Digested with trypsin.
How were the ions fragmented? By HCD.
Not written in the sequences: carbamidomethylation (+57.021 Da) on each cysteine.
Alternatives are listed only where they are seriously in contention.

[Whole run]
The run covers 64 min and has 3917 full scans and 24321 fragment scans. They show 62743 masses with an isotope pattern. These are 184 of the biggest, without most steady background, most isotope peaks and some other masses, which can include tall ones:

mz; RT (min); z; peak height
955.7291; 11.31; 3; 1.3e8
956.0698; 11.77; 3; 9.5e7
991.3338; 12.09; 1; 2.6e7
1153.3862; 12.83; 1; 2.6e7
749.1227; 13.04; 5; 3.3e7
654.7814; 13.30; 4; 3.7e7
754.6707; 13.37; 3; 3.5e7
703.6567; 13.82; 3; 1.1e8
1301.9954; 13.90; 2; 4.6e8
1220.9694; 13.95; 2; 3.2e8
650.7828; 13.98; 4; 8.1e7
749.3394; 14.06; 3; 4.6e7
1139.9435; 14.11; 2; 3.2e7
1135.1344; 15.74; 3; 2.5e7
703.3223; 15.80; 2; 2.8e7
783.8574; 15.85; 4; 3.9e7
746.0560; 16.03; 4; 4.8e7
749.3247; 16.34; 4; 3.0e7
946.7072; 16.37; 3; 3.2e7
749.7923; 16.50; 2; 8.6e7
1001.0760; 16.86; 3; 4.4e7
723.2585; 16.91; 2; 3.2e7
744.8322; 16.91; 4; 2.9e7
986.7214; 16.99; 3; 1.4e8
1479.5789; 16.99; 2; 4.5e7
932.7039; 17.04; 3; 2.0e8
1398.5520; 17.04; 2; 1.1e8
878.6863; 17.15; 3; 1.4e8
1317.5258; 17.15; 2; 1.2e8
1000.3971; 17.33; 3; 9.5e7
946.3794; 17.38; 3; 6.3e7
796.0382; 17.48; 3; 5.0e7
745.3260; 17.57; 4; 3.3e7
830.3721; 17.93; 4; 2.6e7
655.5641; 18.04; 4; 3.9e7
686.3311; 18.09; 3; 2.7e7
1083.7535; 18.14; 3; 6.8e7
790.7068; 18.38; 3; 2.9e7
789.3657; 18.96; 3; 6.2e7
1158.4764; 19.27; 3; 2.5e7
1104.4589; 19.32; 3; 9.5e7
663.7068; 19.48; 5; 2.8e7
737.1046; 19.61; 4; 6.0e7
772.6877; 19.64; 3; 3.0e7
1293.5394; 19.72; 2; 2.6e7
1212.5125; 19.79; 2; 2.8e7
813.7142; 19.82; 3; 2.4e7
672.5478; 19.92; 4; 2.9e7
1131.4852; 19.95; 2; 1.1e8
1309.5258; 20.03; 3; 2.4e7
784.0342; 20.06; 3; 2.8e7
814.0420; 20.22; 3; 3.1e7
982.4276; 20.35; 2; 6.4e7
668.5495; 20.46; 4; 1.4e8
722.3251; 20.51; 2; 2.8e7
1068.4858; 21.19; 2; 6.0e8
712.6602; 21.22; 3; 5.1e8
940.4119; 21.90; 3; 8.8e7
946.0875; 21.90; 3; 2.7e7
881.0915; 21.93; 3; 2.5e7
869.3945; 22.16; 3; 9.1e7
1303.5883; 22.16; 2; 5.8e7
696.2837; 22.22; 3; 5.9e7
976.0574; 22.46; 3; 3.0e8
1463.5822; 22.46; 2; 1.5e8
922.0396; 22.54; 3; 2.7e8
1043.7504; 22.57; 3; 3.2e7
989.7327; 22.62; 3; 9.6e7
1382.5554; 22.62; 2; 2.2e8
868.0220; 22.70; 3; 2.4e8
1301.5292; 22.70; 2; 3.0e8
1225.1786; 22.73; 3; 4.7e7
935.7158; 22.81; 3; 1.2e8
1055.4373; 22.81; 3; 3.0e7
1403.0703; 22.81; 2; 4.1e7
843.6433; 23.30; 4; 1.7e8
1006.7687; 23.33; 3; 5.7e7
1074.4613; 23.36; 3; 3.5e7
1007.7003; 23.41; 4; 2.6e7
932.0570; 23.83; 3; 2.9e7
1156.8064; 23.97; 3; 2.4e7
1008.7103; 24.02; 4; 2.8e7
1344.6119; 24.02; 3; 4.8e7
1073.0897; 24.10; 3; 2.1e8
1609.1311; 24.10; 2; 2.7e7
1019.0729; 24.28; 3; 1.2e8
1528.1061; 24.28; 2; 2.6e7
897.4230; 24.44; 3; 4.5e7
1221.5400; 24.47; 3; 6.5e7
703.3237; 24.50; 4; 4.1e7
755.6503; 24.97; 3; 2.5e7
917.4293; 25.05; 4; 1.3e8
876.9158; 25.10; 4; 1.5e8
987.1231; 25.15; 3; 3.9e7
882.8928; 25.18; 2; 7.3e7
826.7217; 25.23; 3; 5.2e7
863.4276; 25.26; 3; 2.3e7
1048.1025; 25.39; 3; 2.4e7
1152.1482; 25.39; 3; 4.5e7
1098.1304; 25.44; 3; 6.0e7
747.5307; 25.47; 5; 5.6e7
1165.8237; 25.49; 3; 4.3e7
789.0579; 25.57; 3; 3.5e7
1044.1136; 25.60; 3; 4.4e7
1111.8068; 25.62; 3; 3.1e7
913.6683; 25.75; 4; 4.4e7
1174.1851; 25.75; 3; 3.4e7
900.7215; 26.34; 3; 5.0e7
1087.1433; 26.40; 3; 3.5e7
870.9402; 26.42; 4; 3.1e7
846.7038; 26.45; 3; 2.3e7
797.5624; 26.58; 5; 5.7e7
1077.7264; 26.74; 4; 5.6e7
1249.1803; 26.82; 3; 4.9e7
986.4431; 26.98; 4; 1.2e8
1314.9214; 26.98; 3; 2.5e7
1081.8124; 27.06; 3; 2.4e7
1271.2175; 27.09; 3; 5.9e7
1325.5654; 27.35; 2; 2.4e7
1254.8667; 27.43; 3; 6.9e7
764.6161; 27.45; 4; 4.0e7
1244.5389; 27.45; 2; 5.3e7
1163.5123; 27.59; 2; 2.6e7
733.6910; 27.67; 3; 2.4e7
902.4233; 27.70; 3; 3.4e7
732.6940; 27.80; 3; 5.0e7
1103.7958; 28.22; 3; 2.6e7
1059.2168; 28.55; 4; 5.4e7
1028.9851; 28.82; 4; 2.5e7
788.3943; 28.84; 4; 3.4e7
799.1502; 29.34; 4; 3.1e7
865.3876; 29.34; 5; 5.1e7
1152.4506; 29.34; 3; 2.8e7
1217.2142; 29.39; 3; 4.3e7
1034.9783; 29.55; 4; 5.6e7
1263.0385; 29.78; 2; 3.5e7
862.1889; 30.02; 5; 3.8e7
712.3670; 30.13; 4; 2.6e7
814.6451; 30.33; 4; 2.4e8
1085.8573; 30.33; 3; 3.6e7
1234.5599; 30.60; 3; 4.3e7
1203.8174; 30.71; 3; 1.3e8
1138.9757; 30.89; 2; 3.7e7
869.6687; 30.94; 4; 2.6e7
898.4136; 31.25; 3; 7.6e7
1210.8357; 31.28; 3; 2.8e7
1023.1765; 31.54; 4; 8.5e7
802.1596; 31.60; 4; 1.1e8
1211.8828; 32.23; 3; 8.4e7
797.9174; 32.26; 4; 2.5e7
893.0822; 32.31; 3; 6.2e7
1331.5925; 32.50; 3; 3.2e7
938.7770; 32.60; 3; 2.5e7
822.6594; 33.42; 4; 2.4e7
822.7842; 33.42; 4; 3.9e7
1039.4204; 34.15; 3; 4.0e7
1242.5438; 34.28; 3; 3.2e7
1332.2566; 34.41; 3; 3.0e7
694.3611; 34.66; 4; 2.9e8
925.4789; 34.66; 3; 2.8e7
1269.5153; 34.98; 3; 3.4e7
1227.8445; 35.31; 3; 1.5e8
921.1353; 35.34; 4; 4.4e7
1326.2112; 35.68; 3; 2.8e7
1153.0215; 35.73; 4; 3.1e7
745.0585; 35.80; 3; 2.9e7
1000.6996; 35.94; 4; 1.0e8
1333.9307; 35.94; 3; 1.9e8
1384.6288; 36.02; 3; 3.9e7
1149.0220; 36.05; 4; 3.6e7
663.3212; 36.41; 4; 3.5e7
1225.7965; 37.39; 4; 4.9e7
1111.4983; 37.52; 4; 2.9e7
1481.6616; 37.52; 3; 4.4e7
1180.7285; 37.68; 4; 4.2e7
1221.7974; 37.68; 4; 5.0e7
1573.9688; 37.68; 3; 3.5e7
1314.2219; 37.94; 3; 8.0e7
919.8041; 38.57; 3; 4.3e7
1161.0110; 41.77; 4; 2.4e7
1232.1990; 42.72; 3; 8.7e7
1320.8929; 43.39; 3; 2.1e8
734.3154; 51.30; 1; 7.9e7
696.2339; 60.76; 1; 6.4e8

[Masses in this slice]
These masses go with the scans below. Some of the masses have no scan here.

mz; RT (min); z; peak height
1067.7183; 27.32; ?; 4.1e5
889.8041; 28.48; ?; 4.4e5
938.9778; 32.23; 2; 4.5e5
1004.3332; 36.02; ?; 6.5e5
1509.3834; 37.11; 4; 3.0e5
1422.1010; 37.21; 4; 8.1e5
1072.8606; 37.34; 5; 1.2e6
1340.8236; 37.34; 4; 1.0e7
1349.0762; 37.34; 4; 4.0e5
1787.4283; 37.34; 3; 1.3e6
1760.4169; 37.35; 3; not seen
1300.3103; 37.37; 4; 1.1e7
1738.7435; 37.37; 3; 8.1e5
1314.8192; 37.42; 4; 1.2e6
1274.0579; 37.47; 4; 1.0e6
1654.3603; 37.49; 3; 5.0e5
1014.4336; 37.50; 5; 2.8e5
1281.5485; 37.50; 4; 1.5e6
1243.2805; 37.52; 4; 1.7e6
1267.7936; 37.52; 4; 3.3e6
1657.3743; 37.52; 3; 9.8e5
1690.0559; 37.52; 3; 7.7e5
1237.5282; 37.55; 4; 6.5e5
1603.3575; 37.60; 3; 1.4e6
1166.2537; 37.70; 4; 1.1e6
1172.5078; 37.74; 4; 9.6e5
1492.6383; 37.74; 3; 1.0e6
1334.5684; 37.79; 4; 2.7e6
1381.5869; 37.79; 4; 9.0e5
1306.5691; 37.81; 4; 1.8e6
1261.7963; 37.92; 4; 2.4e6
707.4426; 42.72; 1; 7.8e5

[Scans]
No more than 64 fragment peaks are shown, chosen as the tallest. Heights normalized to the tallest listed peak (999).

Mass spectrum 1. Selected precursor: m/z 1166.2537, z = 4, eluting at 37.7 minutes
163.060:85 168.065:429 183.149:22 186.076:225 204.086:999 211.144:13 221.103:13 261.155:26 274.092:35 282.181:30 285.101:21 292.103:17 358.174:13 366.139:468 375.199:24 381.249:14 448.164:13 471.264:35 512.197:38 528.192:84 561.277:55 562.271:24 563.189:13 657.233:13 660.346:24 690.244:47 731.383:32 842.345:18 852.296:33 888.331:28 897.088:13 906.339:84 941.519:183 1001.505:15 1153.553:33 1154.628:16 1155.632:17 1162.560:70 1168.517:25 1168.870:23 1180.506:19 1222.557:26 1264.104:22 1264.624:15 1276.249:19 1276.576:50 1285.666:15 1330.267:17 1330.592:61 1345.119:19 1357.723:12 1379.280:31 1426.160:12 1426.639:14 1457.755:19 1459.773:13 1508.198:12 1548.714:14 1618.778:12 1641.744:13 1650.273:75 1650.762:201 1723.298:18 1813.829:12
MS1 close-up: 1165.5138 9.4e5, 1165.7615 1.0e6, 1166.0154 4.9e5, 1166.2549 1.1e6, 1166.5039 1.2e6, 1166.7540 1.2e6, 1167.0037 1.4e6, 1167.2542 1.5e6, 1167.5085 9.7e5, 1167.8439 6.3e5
Interpretation: M[+15.9949]HYDQSQPPYYNVTAMNVPIAVWNGGK carrying about 1566 Da of N-glycan of unsettled composition
Conf.: 0.90
Lower-ranked matches: nothing close
Peak assignments: oxonium HexNAc-2H2O 168.065, internal PI-CO 183.149, oxonium HexNAc-H2O 186.076, oxonium HexNAc 204.086, internal PI 211.144, b2-CH4SO 221.103, y3 261.155, internal PIA 282.181, b2 285.101, y4-NH3 358.174, oxonium HexHexNAc 366.139, y4 375.199, internal VPIA 381.249, b3 448.164, y9^2 471.264, oxonium HexHexNAcFuc 512.197, oxonium Hex2HexNAc 528.192, y5 561.277, b4 563.189, y6 660.346, y7 731.383, b7-CH4SO 842.345, b7-H2O 888.331, b7 906.339, y9 941.519, y11 1154.628, y11 isotope 1155.632, y12 1285.666, y14 1457.755, Y0^2 1548.714, Y1^2 1650.273, Y1^2 isotope 1650.762, Y1+Fuc^2 1723.298

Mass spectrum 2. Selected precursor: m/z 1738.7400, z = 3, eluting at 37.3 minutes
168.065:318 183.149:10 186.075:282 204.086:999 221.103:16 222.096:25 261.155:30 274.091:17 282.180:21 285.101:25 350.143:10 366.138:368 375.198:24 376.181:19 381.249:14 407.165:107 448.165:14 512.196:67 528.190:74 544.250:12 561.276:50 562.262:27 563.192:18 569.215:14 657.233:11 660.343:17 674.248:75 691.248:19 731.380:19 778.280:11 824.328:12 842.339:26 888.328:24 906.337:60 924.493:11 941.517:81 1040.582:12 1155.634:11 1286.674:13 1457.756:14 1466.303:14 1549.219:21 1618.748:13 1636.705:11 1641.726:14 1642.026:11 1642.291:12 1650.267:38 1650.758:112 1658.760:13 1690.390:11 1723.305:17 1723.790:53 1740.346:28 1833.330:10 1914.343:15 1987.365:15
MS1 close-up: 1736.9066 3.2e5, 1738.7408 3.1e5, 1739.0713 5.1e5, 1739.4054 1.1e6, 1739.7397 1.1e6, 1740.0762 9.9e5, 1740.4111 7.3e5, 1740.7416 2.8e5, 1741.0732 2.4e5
Interpretation: unassigned

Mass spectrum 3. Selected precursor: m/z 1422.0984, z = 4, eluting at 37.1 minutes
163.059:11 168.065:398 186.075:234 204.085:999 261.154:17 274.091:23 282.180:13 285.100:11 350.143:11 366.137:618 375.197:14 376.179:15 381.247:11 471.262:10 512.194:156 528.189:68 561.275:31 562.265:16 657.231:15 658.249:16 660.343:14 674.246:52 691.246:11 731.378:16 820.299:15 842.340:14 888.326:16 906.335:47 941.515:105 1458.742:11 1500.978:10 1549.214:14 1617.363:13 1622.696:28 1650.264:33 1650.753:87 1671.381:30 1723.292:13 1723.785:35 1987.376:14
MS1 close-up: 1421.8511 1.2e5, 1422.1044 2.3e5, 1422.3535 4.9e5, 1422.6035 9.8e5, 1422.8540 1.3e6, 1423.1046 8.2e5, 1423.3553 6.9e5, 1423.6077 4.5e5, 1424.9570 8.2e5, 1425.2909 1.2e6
Interpretation: M[+15.9949]HYDQSQPPYYNVTAMNVPIAVWNGGK plus an N-glycan near 2588 Da; its composition is open, taking the precursor as the M+1 isotope peak
Conf.: 0.90
Lower-ranked matches: nothing close
Peak assignments: oxonium HexNAc-2H2O 168.065, oxonium HexNAc-H2O 186.075, oxonium HexNAc 204.085, y3 261.154, internal PIA 282.180, b2 285.100, oxonium HexHexNAc 366.137, y4 375.197, internal VPIA 381.247, y9^2 471.262, oxonium HexHexNAcFuc 512.194, oxonium Hex2HexNAc 528.189, y5 561.275, y6 660.343, b5 691.246, y7 731.378, b7-CH4SO 842.340, b7-H2O 888.326, b7 906.335, y9 941.515, Y1^2 1650.264, Y1^2 isotope 1650.753, Y1+Fuc^2 1723.292, Y1+Fuc^2 isotope 1723.785

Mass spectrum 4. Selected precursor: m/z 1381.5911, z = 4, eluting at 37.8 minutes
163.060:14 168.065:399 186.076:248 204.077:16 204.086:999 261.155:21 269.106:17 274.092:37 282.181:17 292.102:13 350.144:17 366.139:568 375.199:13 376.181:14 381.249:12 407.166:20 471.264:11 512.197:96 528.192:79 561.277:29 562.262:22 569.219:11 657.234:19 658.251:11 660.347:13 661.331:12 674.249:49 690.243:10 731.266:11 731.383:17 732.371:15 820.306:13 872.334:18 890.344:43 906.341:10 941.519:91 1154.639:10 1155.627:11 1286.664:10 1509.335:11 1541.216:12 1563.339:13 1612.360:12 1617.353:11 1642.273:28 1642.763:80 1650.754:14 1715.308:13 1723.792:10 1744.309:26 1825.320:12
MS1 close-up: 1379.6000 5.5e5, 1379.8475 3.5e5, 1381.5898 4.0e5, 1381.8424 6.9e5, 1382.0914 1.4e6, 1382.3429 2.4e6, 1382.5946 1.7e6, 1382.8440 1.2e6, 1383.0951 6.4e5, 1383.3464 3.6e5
Interpretation: unknown

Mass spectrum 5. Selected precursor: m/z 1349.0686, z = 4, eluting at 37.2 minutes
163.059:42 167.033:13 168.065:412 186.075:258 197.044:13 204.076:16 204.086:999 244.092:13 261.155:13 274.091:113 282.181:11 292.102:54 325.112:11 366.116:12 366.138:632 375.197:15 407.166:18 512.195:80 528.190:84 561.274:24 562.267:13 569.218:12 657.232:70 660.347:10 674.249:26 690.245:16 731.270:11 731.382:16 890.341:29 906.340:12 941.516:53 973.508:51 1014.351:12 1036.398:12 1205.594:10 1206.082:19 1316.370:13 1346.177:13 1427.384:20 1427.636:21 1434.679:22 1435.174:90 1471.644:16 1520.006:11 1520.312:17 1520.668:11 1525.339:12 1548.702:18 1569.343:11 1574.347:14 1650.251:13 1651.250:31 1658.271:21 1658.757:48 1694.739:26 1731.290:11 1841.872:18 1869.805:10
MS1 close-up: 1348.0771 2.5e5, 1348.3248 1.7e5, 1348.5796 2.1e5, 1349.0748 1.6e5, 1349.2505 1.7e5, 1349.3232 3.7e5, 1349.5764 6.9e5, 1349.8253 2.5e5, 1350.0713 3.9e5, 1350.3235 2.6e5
Interpretation: MHYDQSQPPYYNVTAM[+15.9949]NVPIAVWNGGK with an N-glycan of about 2296 Da, composition not settled, taking the precursor as the M+1 isotope peak
Conf.: 0.90
Lower-ranked matches: nothing close
Peak assignments: oxonium HexNAc-2H2O 168.065, oxonium HexNAc-H2O 186.075, oxonium HexNAc 204.086, internal DQ 244.092, y3 261.155, internal PIA 282.181, oxonium HexHexNAc 366.138, y4 375.197, oxonium HexHexNAcFuc 512.195, oxonium Hex2HexNAc 528.190, y5 561.274, y6 660.347, y7 731.382, b7 890.341, y9 941.516, Y0^2 1548.702, Y1^2 1650.251

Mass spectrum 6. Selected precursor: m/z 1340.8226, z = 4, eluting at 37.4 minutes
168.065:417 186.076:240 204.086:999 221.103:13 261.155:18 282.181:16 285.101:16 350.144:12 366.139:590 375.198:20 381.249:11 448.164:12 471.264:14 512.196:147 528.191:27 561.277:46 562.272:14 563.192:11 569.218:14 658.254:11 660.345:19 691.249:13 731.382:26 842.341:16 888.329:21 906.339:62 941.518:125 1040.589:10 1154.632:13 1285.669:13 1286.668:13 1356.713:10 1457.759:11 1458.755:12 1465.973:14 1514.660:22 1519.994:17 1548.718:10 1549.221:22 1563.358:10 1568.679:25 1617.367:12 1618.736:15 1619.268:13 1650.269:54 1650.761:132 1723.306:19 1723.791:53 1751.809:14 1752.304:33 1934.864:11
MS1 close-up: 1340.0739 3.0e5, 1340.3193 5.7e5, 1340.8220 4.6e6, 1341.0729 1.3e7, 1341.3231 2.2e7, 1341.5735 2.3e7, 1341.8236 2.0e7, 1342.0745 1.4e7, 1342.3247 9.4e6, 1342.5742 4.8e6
Interpretation: M[+15.9949]HYDQSQPPYYNVTAMNVPIAVWNGGK with an N-glycan of about 2264 Da, composition not settled
Conf.: 0.90
Lower-ranked matches: nothing close
Peak assignments: oxonium HexNAc-2H2O 168.065, oxonium HexNAc-H2O 186.076, oxonium HexNAc 204.086, b2-CH4SO 221.103, y3 261.155, internal PIA 282.181, b2 285.101, oxonium HexHexNAc 366.139, y4 375.198, internal VPIA 381.249, b3 448.164, y9^2 471.264, oxonium HexHexNAcFuc 512.196, oxonium Hex2HexNAc 528.191, y5 561.277, b4 563.192, y6 660.345, b5 691.249, y7 731.382, b7-CH4SO 842.341, b7-H2O 888.329, b7 906.339, y9 941.518, y10 1040.589, y11 1154.632, y12 1285.669, y12 isotope 1286.668, y13 1356.713, y14 1457.759, y14 isotope 1458.755, Y0^2 1548.718, Y0^2 isotope 1549.221, Y1^2 1650.269, Y1^2 isotope 1650.761, Y2^2 1751.809, Y2^2 isotope 1752.304

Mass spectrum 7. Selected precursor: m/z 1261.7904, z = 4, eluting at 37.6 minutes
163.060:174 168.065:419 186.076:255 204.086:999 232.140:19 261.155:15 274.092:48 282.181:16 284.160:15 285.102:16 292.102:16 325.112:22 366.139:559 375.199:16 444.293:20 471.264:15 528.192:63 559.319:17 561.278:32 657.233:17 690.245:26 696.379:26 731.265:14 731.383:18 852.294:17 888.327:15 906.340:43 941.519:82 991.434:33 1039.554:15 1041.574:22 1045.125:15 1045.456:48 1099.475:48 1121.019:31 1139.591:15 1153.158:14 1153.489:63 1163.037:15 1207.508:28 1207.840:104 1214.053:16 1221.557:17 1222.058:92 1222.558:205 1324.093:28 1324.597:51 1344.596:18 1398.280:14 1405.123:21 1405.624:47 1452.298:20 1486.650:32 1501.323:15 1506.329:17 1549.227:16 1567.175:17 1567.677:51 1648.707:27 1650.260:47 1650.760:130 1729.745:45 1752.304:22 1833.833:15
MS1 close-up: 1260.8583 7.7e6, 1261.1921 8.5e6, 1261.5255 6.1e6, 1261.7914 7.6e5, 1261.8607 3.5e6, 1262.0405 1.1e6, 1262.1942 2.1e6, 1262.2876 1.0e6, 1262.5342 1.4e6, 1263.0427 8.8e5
Interpretation: none found

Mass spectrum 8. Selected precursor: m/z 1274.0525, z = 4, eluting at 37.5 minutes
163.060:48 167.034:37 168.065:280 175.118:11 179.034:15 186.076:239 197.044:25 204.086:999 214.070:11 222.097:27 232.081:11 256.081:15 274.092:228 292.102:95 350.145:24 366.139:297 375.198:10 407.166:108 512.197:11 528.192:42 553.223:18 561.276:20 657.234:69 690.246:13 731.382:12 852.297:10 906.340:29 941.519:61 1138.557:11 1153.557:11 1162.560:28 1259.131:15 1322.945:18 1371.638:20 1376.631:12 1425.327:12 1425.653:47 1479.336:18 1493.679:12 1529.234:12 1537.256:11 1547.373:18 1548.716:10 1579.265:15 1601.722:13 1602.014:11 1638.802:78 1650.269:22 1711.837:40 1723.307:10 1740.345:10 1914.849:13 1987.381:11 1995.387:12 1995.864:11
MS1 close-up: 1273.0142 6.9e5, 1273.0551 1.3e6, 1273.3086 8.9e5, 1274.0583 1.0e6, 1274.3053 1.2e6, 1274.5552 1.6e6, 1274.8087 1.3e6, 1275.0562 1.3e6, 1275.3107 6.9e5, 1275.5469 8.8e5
Interpretation: none found

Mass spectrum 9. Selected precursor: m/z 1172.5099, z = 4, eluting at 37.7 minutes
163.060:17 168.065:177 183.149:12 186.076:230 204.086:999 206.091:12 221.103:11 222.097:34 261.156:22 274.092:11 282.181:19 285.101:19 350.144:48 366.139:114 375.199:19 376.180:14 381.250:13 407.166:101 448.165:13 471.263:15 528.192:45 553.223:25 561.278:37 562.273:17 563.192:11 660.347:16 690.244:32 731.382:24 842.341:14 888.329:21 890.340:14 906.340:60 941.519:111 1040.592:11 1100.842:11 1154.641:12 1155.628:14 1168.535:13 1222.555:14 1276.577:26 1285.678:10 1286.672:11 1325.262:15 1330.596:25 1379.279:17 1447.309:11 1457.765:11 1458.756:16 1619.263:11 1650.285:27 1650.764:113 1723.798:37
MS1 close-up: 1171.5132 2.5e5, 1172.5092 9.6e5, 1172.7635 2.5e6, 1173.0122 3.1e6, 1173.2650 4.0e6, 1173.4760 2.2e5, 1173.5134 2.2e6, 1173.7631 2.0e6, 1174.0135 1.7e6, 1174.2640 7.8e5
Interpretation: not identified

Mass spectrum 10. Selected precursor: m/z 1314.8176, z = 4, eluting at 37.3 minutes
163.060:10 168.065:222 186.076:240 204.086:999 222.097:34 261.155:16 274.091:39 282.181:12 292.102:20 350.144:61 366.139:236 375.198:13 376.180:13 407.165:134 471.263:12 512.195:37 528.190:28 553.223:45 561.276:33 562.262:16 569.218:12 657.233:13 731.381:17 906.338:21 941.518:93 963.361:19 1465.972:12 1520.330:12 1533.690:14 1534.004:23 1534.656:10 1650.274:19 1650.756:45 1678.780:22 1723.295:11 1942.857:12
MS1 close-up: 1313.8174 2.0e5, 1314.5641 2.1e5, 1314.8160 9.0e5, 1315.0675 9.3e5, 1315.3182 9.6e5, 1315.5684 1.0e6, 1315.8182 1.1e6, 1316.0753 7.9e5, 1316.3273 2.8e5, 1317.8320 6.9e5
Interpretation: no confident match

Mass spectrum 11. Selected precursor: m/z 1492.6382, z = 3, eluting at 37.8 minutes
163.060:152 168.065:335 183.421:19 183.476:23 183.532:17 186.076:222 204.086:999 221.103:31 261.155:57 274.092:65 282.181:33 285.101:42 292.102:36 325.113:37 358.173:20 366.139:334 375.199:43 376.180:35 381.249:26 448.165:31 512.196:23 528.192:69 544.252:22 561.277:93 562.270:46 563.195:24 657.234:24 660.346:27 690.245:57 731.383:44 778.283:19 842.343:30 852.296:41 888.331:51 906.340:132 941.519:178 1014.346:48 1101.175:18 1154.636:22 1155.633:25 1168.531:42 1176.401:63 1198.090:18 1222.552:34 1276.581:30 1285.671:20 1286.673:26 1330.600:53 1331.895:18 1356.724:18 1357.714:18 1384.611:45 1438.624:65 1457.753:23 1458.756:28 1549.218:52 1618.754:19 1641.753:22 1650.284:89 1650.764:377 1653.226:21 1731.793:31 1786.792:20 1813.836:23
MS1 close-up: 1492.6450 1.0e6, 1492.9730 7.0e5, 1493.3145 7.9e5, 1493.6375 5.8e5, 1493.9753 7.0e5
Interpretation: no reliable match

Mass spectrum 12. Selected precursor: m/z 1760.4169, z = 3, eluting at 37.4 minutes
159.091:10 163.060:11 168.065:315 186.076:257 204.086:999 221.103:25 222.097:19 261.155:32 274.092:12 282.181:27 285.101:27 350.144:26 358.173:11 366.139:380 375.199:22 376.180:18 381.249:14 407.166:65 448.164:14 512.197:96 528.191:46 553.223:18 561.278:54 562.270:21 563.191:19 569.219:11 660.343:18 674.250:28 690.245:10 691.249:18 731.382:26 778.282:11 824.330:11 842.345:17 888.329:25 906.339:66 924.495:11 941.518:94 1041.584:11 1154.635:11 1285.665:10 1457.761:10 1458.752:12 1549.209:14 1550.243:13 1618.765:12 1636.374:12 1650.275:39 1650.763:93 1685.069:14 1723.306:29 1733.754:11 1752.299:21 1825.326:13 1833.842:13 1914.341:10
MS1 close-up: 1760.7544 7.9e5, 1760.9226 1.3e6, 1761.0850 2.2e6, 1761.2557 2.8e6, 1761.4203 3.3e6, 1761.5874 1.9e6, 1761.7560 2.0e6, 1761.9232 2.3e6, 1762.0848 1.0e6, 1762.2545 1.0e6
Interpretation: unassigned

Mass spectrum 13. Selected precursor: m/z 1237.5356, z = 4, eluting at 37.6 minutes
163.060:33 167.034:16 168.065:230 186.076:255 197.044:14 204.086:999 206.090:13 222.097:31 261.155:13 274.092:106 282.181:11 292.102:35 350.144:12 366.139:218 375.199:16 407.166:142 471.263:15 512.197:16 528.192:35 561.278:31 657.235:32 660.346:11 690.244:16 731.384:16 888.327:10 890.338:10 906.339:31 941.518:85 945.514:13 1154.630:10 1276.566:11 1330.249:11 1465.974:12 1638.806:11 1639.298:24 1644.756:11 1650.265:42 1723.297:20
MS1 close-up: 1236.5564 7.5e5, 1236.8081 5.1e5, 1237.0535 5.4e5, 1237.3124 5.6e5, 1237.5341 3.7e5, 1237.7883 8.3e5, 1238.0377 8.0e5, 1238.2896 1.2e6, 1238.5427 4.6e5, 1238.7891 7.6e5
Interpretation: M[+15.9949]HYDQSQPPYYNVTAMNVPIAVWNGGK, glycosylated (about 1851 Da of glycan, composition uncertain)
Conf.: 0.90
Lower-ranked matches: nothing close
Peak assignments: oxonium HexNAc-2H2O 168.065, oxonium HexNAc-H2O 186.076, oxonium HexNAc 204.086, y3 261.155, internal PIA 282.181, oxonium HexHexNAc 366.139, y4 375.199, y9^2 471.263, oxonium HexHexNAcFuc 512.197, oxonium Hex2HexNAc 528.192, y5 561.278, y6 660.346, y7 731.384, b7-H2O 888.327, b7 906.339, y9 941.518, y11 1154.630, Y5^3 1330.249, Y1^2 1650.265, Y1+Fuc^2 1723.297

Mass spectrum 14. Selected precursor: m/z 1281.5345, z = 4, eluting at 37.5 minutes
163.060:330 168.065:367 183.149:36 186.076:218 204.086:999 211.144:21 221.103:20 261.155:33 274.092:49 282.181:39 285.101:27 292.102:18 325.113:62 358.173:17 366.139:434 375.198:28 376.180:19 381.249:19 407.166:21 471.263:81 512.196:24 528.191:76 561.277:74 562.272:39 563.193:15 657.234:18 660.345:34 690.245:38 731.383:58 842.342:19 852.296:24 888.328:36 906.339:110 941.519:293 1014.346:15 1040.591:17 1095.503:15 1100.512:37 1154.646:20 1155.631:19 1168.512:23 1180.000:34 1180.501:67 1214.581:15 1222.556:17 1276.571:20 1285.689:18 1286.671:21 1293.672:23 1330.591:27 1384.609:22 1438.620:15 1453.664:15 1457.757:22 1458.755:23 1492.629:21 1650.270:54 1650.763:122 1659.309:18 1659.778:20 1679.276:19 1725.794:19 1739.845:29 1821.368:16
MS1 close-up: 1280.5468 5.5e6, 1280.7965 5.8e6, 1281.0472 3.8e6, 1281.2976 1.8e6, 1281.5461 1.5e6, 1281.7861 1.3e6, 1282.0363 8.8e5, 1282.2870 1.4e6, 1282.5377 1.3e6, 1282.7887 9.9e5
Interpretation: not identified

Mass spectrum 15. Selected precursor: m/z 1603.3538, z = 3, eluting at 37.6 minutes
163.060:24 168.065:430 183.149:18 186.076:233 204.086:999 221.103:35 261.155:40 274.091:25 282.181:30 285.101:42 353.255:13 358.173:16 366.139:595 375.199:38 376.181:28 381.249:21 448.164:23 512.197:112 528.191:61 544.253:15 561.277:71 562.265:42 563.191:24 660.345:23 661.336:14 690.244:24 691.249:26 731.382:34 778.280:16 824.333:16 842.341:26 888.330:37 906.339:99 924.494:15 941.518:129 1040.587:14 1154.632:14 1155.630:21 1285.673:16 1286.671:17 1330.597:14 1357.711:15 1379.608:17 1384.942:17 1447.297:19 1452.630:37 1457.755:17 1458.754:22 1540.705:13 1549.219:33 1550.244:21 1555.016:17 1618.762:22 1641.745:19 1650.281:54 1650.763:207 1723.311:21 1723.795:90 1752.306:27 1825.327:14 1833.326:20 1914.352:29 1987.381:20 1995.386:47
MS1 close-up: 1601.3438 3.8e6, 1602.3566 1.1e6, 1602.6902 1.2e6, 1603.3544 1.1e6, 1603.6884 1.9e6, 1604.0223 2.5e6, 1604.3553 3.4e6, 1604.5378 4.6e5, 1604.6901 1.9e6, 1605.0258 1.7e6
Interpretation: not identified

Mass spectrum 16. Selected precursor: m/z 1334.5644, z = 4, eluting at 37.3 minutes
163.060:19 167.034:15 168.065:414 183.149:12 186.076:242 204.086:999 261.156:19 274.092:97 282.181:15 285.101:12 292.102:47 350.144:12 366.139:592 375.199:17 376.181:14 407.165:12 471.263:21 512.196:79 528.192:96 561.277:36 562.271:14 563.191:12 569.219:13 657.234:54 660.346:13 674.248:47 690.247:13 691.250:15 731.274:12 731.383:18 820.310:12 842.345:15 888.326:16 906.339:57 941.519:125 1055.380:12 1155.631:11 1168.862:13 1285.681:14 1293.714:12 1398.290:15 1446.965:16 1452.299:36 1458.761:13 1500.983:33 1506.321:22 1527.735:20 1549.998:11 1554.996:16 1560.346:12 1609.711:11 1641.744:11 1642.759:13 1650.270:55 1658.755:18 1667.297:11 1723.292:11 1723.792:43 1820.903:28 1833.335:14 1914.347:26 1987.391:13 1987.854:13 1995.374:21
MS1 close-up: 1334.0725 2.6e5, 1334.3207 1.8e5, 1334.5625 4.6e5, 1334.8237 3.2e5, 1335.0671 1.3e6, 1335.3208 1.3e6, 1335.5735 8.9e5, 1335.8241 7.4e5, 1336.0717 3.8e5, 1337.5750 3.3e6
Interpretation: M[+15.9949]HYDQSQPPYYNVTAMNVPIAVWNGGK plus an N-glycan near 2239 Da; its composition is open
Conf.: 0.90
Lower-ranked matches: nothing close
Peak assignments: oxonium HexNAc-2H2O 168.065, oxonium HexNAc-H2O 186.076, oxonium HexNAc 204.086, y3 261.156, internal PIA 282.181, b2 285.101, oxonium HexHexNAc 366.139, y4 375.199, y9^2 471.263, oxonium HexHexNAcFuc 512.196, oxonium Hex2HexNAc 528.192, y5 561.277, b4 563.191, y6 660.346, b5 691.250, y7 731.383, b7-CH4SO 842.345, b7-H2O 888.326, b7 906.339, y9 941.519, y12 1285.681, Y1^2 1650.270, Y1+Fuc^2 1723.292, Y1+Fuc^2 isotope 1723.792

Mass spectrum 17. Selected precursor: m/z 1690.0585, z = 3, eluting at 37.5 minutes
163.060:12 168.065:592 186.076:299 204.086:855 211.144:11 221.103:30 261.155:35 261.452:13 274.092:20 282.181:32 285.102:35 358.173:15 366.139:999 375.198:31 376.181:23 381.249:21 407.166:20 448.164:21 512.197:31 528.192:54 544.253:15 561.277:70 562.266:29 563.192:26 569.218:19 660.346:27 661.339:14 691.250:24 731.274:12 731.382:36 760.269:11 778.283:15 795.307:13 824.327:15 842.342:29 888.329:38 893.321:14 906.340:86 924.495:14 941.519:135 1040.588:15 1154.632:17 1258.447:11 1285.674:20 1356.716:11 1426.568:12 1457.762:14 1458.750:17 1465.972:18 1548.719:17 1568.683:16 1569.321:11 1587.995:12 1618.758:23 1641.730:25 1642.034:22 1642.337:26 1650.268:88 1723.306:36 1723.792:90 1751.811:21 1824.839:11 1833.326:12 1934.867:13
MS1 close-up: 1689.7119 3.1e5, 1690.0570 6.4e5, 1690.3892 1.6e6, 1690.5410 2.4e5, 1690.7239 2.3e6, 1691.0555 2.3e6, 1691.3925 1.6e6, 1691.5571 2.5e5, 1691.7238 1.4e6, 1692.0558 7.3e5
Interpretation: M[+15.9949]HYDQSQPPYYN[+1971.7189]VTAMNVPIAVWNGGK
Conf.: 0.90
Lower-ranked matches: nothing close
Peak assignments: oxonium HexNAc-2H2O 168.065, oxonium HexNAc-H2O 186.076, oxonium HexNAc 204.086, internal PI 211.144, b2-CH4SO 221.103, y3 261.155, internal PIA 282.181, b2 285.102, y4-NH3 358.173, oxonium HexHexNAc 366.139, y4 375.198, internal VPIA 381.249, b3 448.164, oxonium HexHexNAcFuc 512.197, oxonium Hex2HexNAc 528.192, y5-NH3 544.253, y5 561.277, b4 563.192, y6 660.346, b5 691.250, y7 731.382, b6-H2O 760.269, b6 778.283, b7-CH4SO 842.342, b7-H2O 888.329, b7 906.340, y9-NH3 924.495, y9 941.519, y10 1040.588, y11 1154.632, y12 1285.674, y13 1356.716, b11 1426.568, y14 1457.762, Y0^2 1548.719, Y1^2 1650.268, Y2^2 1751.811, Y2+Fuc^2 1824.839

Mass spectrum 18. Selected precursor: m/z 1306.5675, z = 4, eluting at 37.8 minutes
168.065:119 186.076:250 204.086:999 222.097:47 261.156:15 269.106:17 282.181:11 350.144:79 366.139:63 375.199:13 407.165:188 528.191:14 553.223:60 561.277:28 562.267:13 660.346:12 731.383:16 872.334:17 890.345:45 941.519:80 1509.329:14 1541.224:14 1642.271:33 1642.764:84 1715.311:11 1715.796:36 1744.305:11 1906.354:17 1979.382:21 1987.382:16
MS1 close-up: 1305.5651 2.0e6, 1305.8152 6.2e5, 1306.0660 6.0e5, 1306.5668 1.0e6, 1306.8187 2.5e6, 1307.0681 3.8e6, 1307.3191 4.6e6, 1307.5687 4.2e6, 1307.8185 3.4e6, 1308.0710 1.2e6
Interpretation: none found

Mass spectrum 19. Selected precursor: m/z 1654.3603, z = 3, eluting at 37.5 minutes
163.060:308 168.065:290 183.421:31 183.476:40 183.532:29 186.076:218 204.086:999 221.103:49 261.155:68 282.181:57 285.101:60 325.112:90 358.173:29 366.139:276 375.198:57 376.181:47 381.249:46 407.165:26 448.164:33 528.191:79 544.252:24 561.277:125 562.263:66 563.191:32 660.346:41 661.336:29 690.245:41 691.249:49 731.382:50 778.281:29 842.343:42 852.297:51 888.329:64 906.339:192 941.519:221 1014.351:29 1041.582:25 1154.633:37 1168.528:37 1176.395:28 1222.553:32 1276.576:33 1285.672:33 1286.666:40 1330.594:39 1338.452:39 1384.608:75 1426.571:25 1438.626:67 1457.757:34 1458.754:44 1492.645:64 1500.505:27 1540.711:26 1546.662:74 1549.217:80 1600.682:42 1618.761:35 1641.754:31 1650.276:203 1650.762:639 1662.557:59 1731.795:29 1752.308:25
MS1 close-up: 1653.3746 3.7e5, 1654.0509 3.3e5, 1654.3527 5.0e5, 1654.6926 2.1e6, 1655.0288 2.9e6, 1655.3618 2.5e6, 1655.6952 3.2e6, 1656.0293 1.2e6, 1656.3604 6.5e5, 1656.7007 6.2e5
Interpretation: no confident match

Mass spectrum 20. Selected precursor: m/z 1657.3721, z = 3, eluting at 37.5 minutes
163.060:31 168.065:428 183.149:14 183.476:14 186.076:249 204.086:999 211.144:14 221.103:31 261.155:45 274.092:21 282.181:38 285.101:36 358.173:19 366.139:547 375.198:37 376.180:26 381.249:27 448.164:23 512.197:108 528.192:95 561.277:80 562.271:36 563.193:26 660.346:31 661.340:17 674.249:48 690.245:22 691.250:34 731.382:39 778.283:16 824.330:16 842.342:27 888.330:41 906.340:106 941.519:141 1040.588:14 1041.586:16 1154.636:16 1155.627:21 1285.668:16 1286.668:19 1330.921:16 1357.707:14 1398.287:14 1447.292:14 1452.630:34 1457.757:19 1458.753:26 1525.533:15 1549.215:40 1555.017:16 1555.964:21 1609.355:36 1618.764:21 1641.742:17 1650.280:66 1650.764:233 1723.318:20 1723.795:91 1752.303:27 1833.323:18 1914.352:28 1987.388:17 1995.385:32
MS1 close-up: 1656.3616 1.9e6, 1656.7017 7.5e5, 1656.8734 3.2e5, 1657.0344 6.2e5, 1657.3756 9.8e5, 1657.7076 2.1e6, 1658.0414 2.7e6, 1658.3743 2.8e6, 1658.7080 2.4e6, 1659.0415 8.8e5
Interpretation: not identified

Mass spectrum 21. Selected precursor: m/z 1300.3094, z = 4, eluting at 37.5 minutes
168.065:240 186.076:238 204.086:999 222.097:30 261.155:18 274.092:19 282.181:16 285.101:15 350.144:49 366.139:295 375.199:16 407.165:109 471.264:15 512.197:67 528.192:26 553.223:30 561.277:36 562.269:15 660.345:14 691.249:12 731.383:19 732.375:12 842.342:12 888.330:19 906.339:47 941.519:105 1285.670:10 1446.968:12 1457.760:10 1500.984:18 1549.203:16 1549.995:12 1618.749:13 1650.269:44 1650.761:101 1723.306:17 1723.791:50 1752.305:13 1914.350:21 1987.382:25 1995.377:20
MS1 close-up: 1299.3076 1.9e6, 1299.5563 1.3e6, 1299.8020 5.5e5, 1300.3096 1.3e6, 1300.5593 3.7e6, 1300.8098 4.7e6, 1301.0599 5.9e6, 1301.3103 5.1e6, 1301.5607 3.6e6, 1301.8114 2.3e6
Interpretation: unknown

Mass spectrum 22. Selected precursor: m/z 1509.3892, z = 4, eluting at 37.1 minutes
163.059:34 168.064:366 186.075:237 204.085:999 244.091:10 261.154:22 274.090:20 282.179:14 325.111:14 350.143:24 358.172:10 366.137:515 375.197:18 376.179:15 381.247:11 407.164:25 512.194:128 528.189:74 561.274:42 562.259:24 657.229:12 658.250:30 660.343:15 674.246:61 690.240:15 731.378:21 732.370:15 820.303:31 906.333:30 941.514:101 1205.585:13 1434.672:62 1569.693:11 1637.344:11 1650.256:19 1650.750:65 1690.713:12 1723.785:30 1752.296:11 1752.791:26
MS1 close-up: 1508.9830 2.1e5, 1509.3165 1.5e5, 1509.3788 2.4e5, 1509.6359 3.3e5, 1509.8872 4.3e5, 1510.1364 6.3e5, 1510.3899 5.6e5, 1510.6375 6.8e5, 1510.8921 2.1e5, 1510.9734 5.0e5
Interpretation: unknown

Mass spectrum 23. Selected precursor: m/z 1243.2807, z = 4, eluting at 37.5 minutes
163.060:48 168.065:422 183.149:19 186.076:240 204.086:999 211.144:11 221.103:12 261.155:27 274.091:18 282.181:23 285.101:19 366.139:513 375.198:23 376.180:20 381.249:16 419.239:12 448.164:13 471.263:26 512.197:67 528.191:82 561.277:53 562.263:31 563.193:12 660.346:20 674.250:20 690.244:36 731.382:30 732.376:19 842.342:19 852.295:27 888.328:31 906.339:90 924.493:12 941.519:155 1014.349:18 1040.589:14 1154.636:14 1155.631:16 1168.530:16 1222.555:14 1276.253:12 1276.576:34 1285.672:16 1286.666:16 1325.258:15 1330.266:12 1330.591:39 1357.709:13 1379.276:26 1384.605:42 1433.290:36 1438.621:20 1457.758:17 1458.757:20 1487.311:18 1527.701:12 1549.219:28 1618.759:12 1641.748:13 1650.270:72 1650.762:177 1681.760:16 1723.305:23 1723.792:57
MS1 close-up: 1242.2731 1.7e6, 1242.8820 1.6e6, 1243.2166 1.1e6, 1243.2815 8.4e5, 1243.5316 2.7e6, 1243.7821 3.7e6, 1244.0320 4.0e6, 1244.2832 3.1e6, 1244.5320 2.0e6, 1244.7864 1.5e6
Interpretation: no reliable match

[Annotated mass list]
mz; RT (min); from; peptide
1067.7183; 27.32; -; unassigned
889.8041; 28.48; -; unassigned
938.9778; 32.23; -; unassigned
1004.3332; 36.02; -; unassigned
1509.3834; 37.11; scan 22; unassigned
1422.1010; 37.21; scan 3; M[+15.9949]HYDQSQPPYYNVTAMNVPIAVWNGGK carrying about 2588 Da of N-glycan of unsettled composition, taking the precursor as the M+1 isotope peak
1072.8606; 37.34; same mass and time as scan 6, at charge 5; M[+15.9949]HYDQSQPPYYNVTAMNVPIAVWNGGK plus an N-glycan near 2264 Da; its composition is open
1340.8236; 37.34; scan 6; M[+15.9949]HYDQSQPPYYNVTAMNVPIAVWNGGK carrying about 2264 Da of N-glycan of unsettled composition
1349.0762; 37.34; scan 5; MHYDQSQPPYYNVTAM[+15.9949]NVPIAVWNGGK with an N-glycan of about 2296 Da, composition not settled, taking the precursor as the M+1 isotope peak
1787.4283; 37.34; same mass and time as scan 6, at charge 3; M[+15.9949]HYDQSQPPYYNVTAMNVPIAVWNGGK carrying about 2264 Da of N-glycan of unsettled composition
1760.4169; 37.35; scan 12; unassigned
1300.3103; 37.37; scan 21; unassigned
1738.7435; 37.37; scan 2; unassigned
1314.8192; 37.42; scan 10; unassigned
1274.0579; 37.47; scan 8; unassigned
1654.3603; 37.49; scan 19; unassigned
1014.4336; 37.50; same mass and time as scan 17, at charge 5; M[+15.9949]HYDQSQPPYYN[+1971.7189]VTAMNVPIAVWNGGK
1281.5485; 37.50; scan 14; unassigned
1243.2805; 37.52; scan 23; unassigned
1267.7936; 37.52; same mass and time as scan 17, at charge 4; M[+15.9949]HYDQSQPPYYN[+1971.7189]VTAMNVPIAVWNGGK
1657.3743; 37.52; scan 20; unassigned
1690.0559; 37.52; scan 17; M[+15.9949]HYDQSQPPYYN[+1971.7189]VTAMNVPIAVWNGGK
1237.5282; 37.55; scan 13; M[+15.9949]HYDQSQPPYYNVTAMNVPIAVWNGGK, glycosylated (about 1851 Da of glycan, composition uncertain)
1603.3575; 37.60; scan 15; unassigned
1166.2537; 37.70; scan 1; M[+15.9949]HYDQSQPPYYNVTAMNVPIAVWNGGK carrying about 1566 Da of N-glycan of unsettled composition
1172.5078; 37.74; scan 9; unassigned
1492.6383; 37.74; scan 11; unassigned
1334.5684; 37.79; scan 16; M[+15.9949]HYDQSQPPYYNVTAMNVPIAVWNGGK plus an N-glycan near 2239 Da; its composition is open
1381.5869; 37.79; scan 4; unassigned
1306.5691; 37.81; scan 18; unassigned
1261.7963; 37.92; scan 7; unassigned
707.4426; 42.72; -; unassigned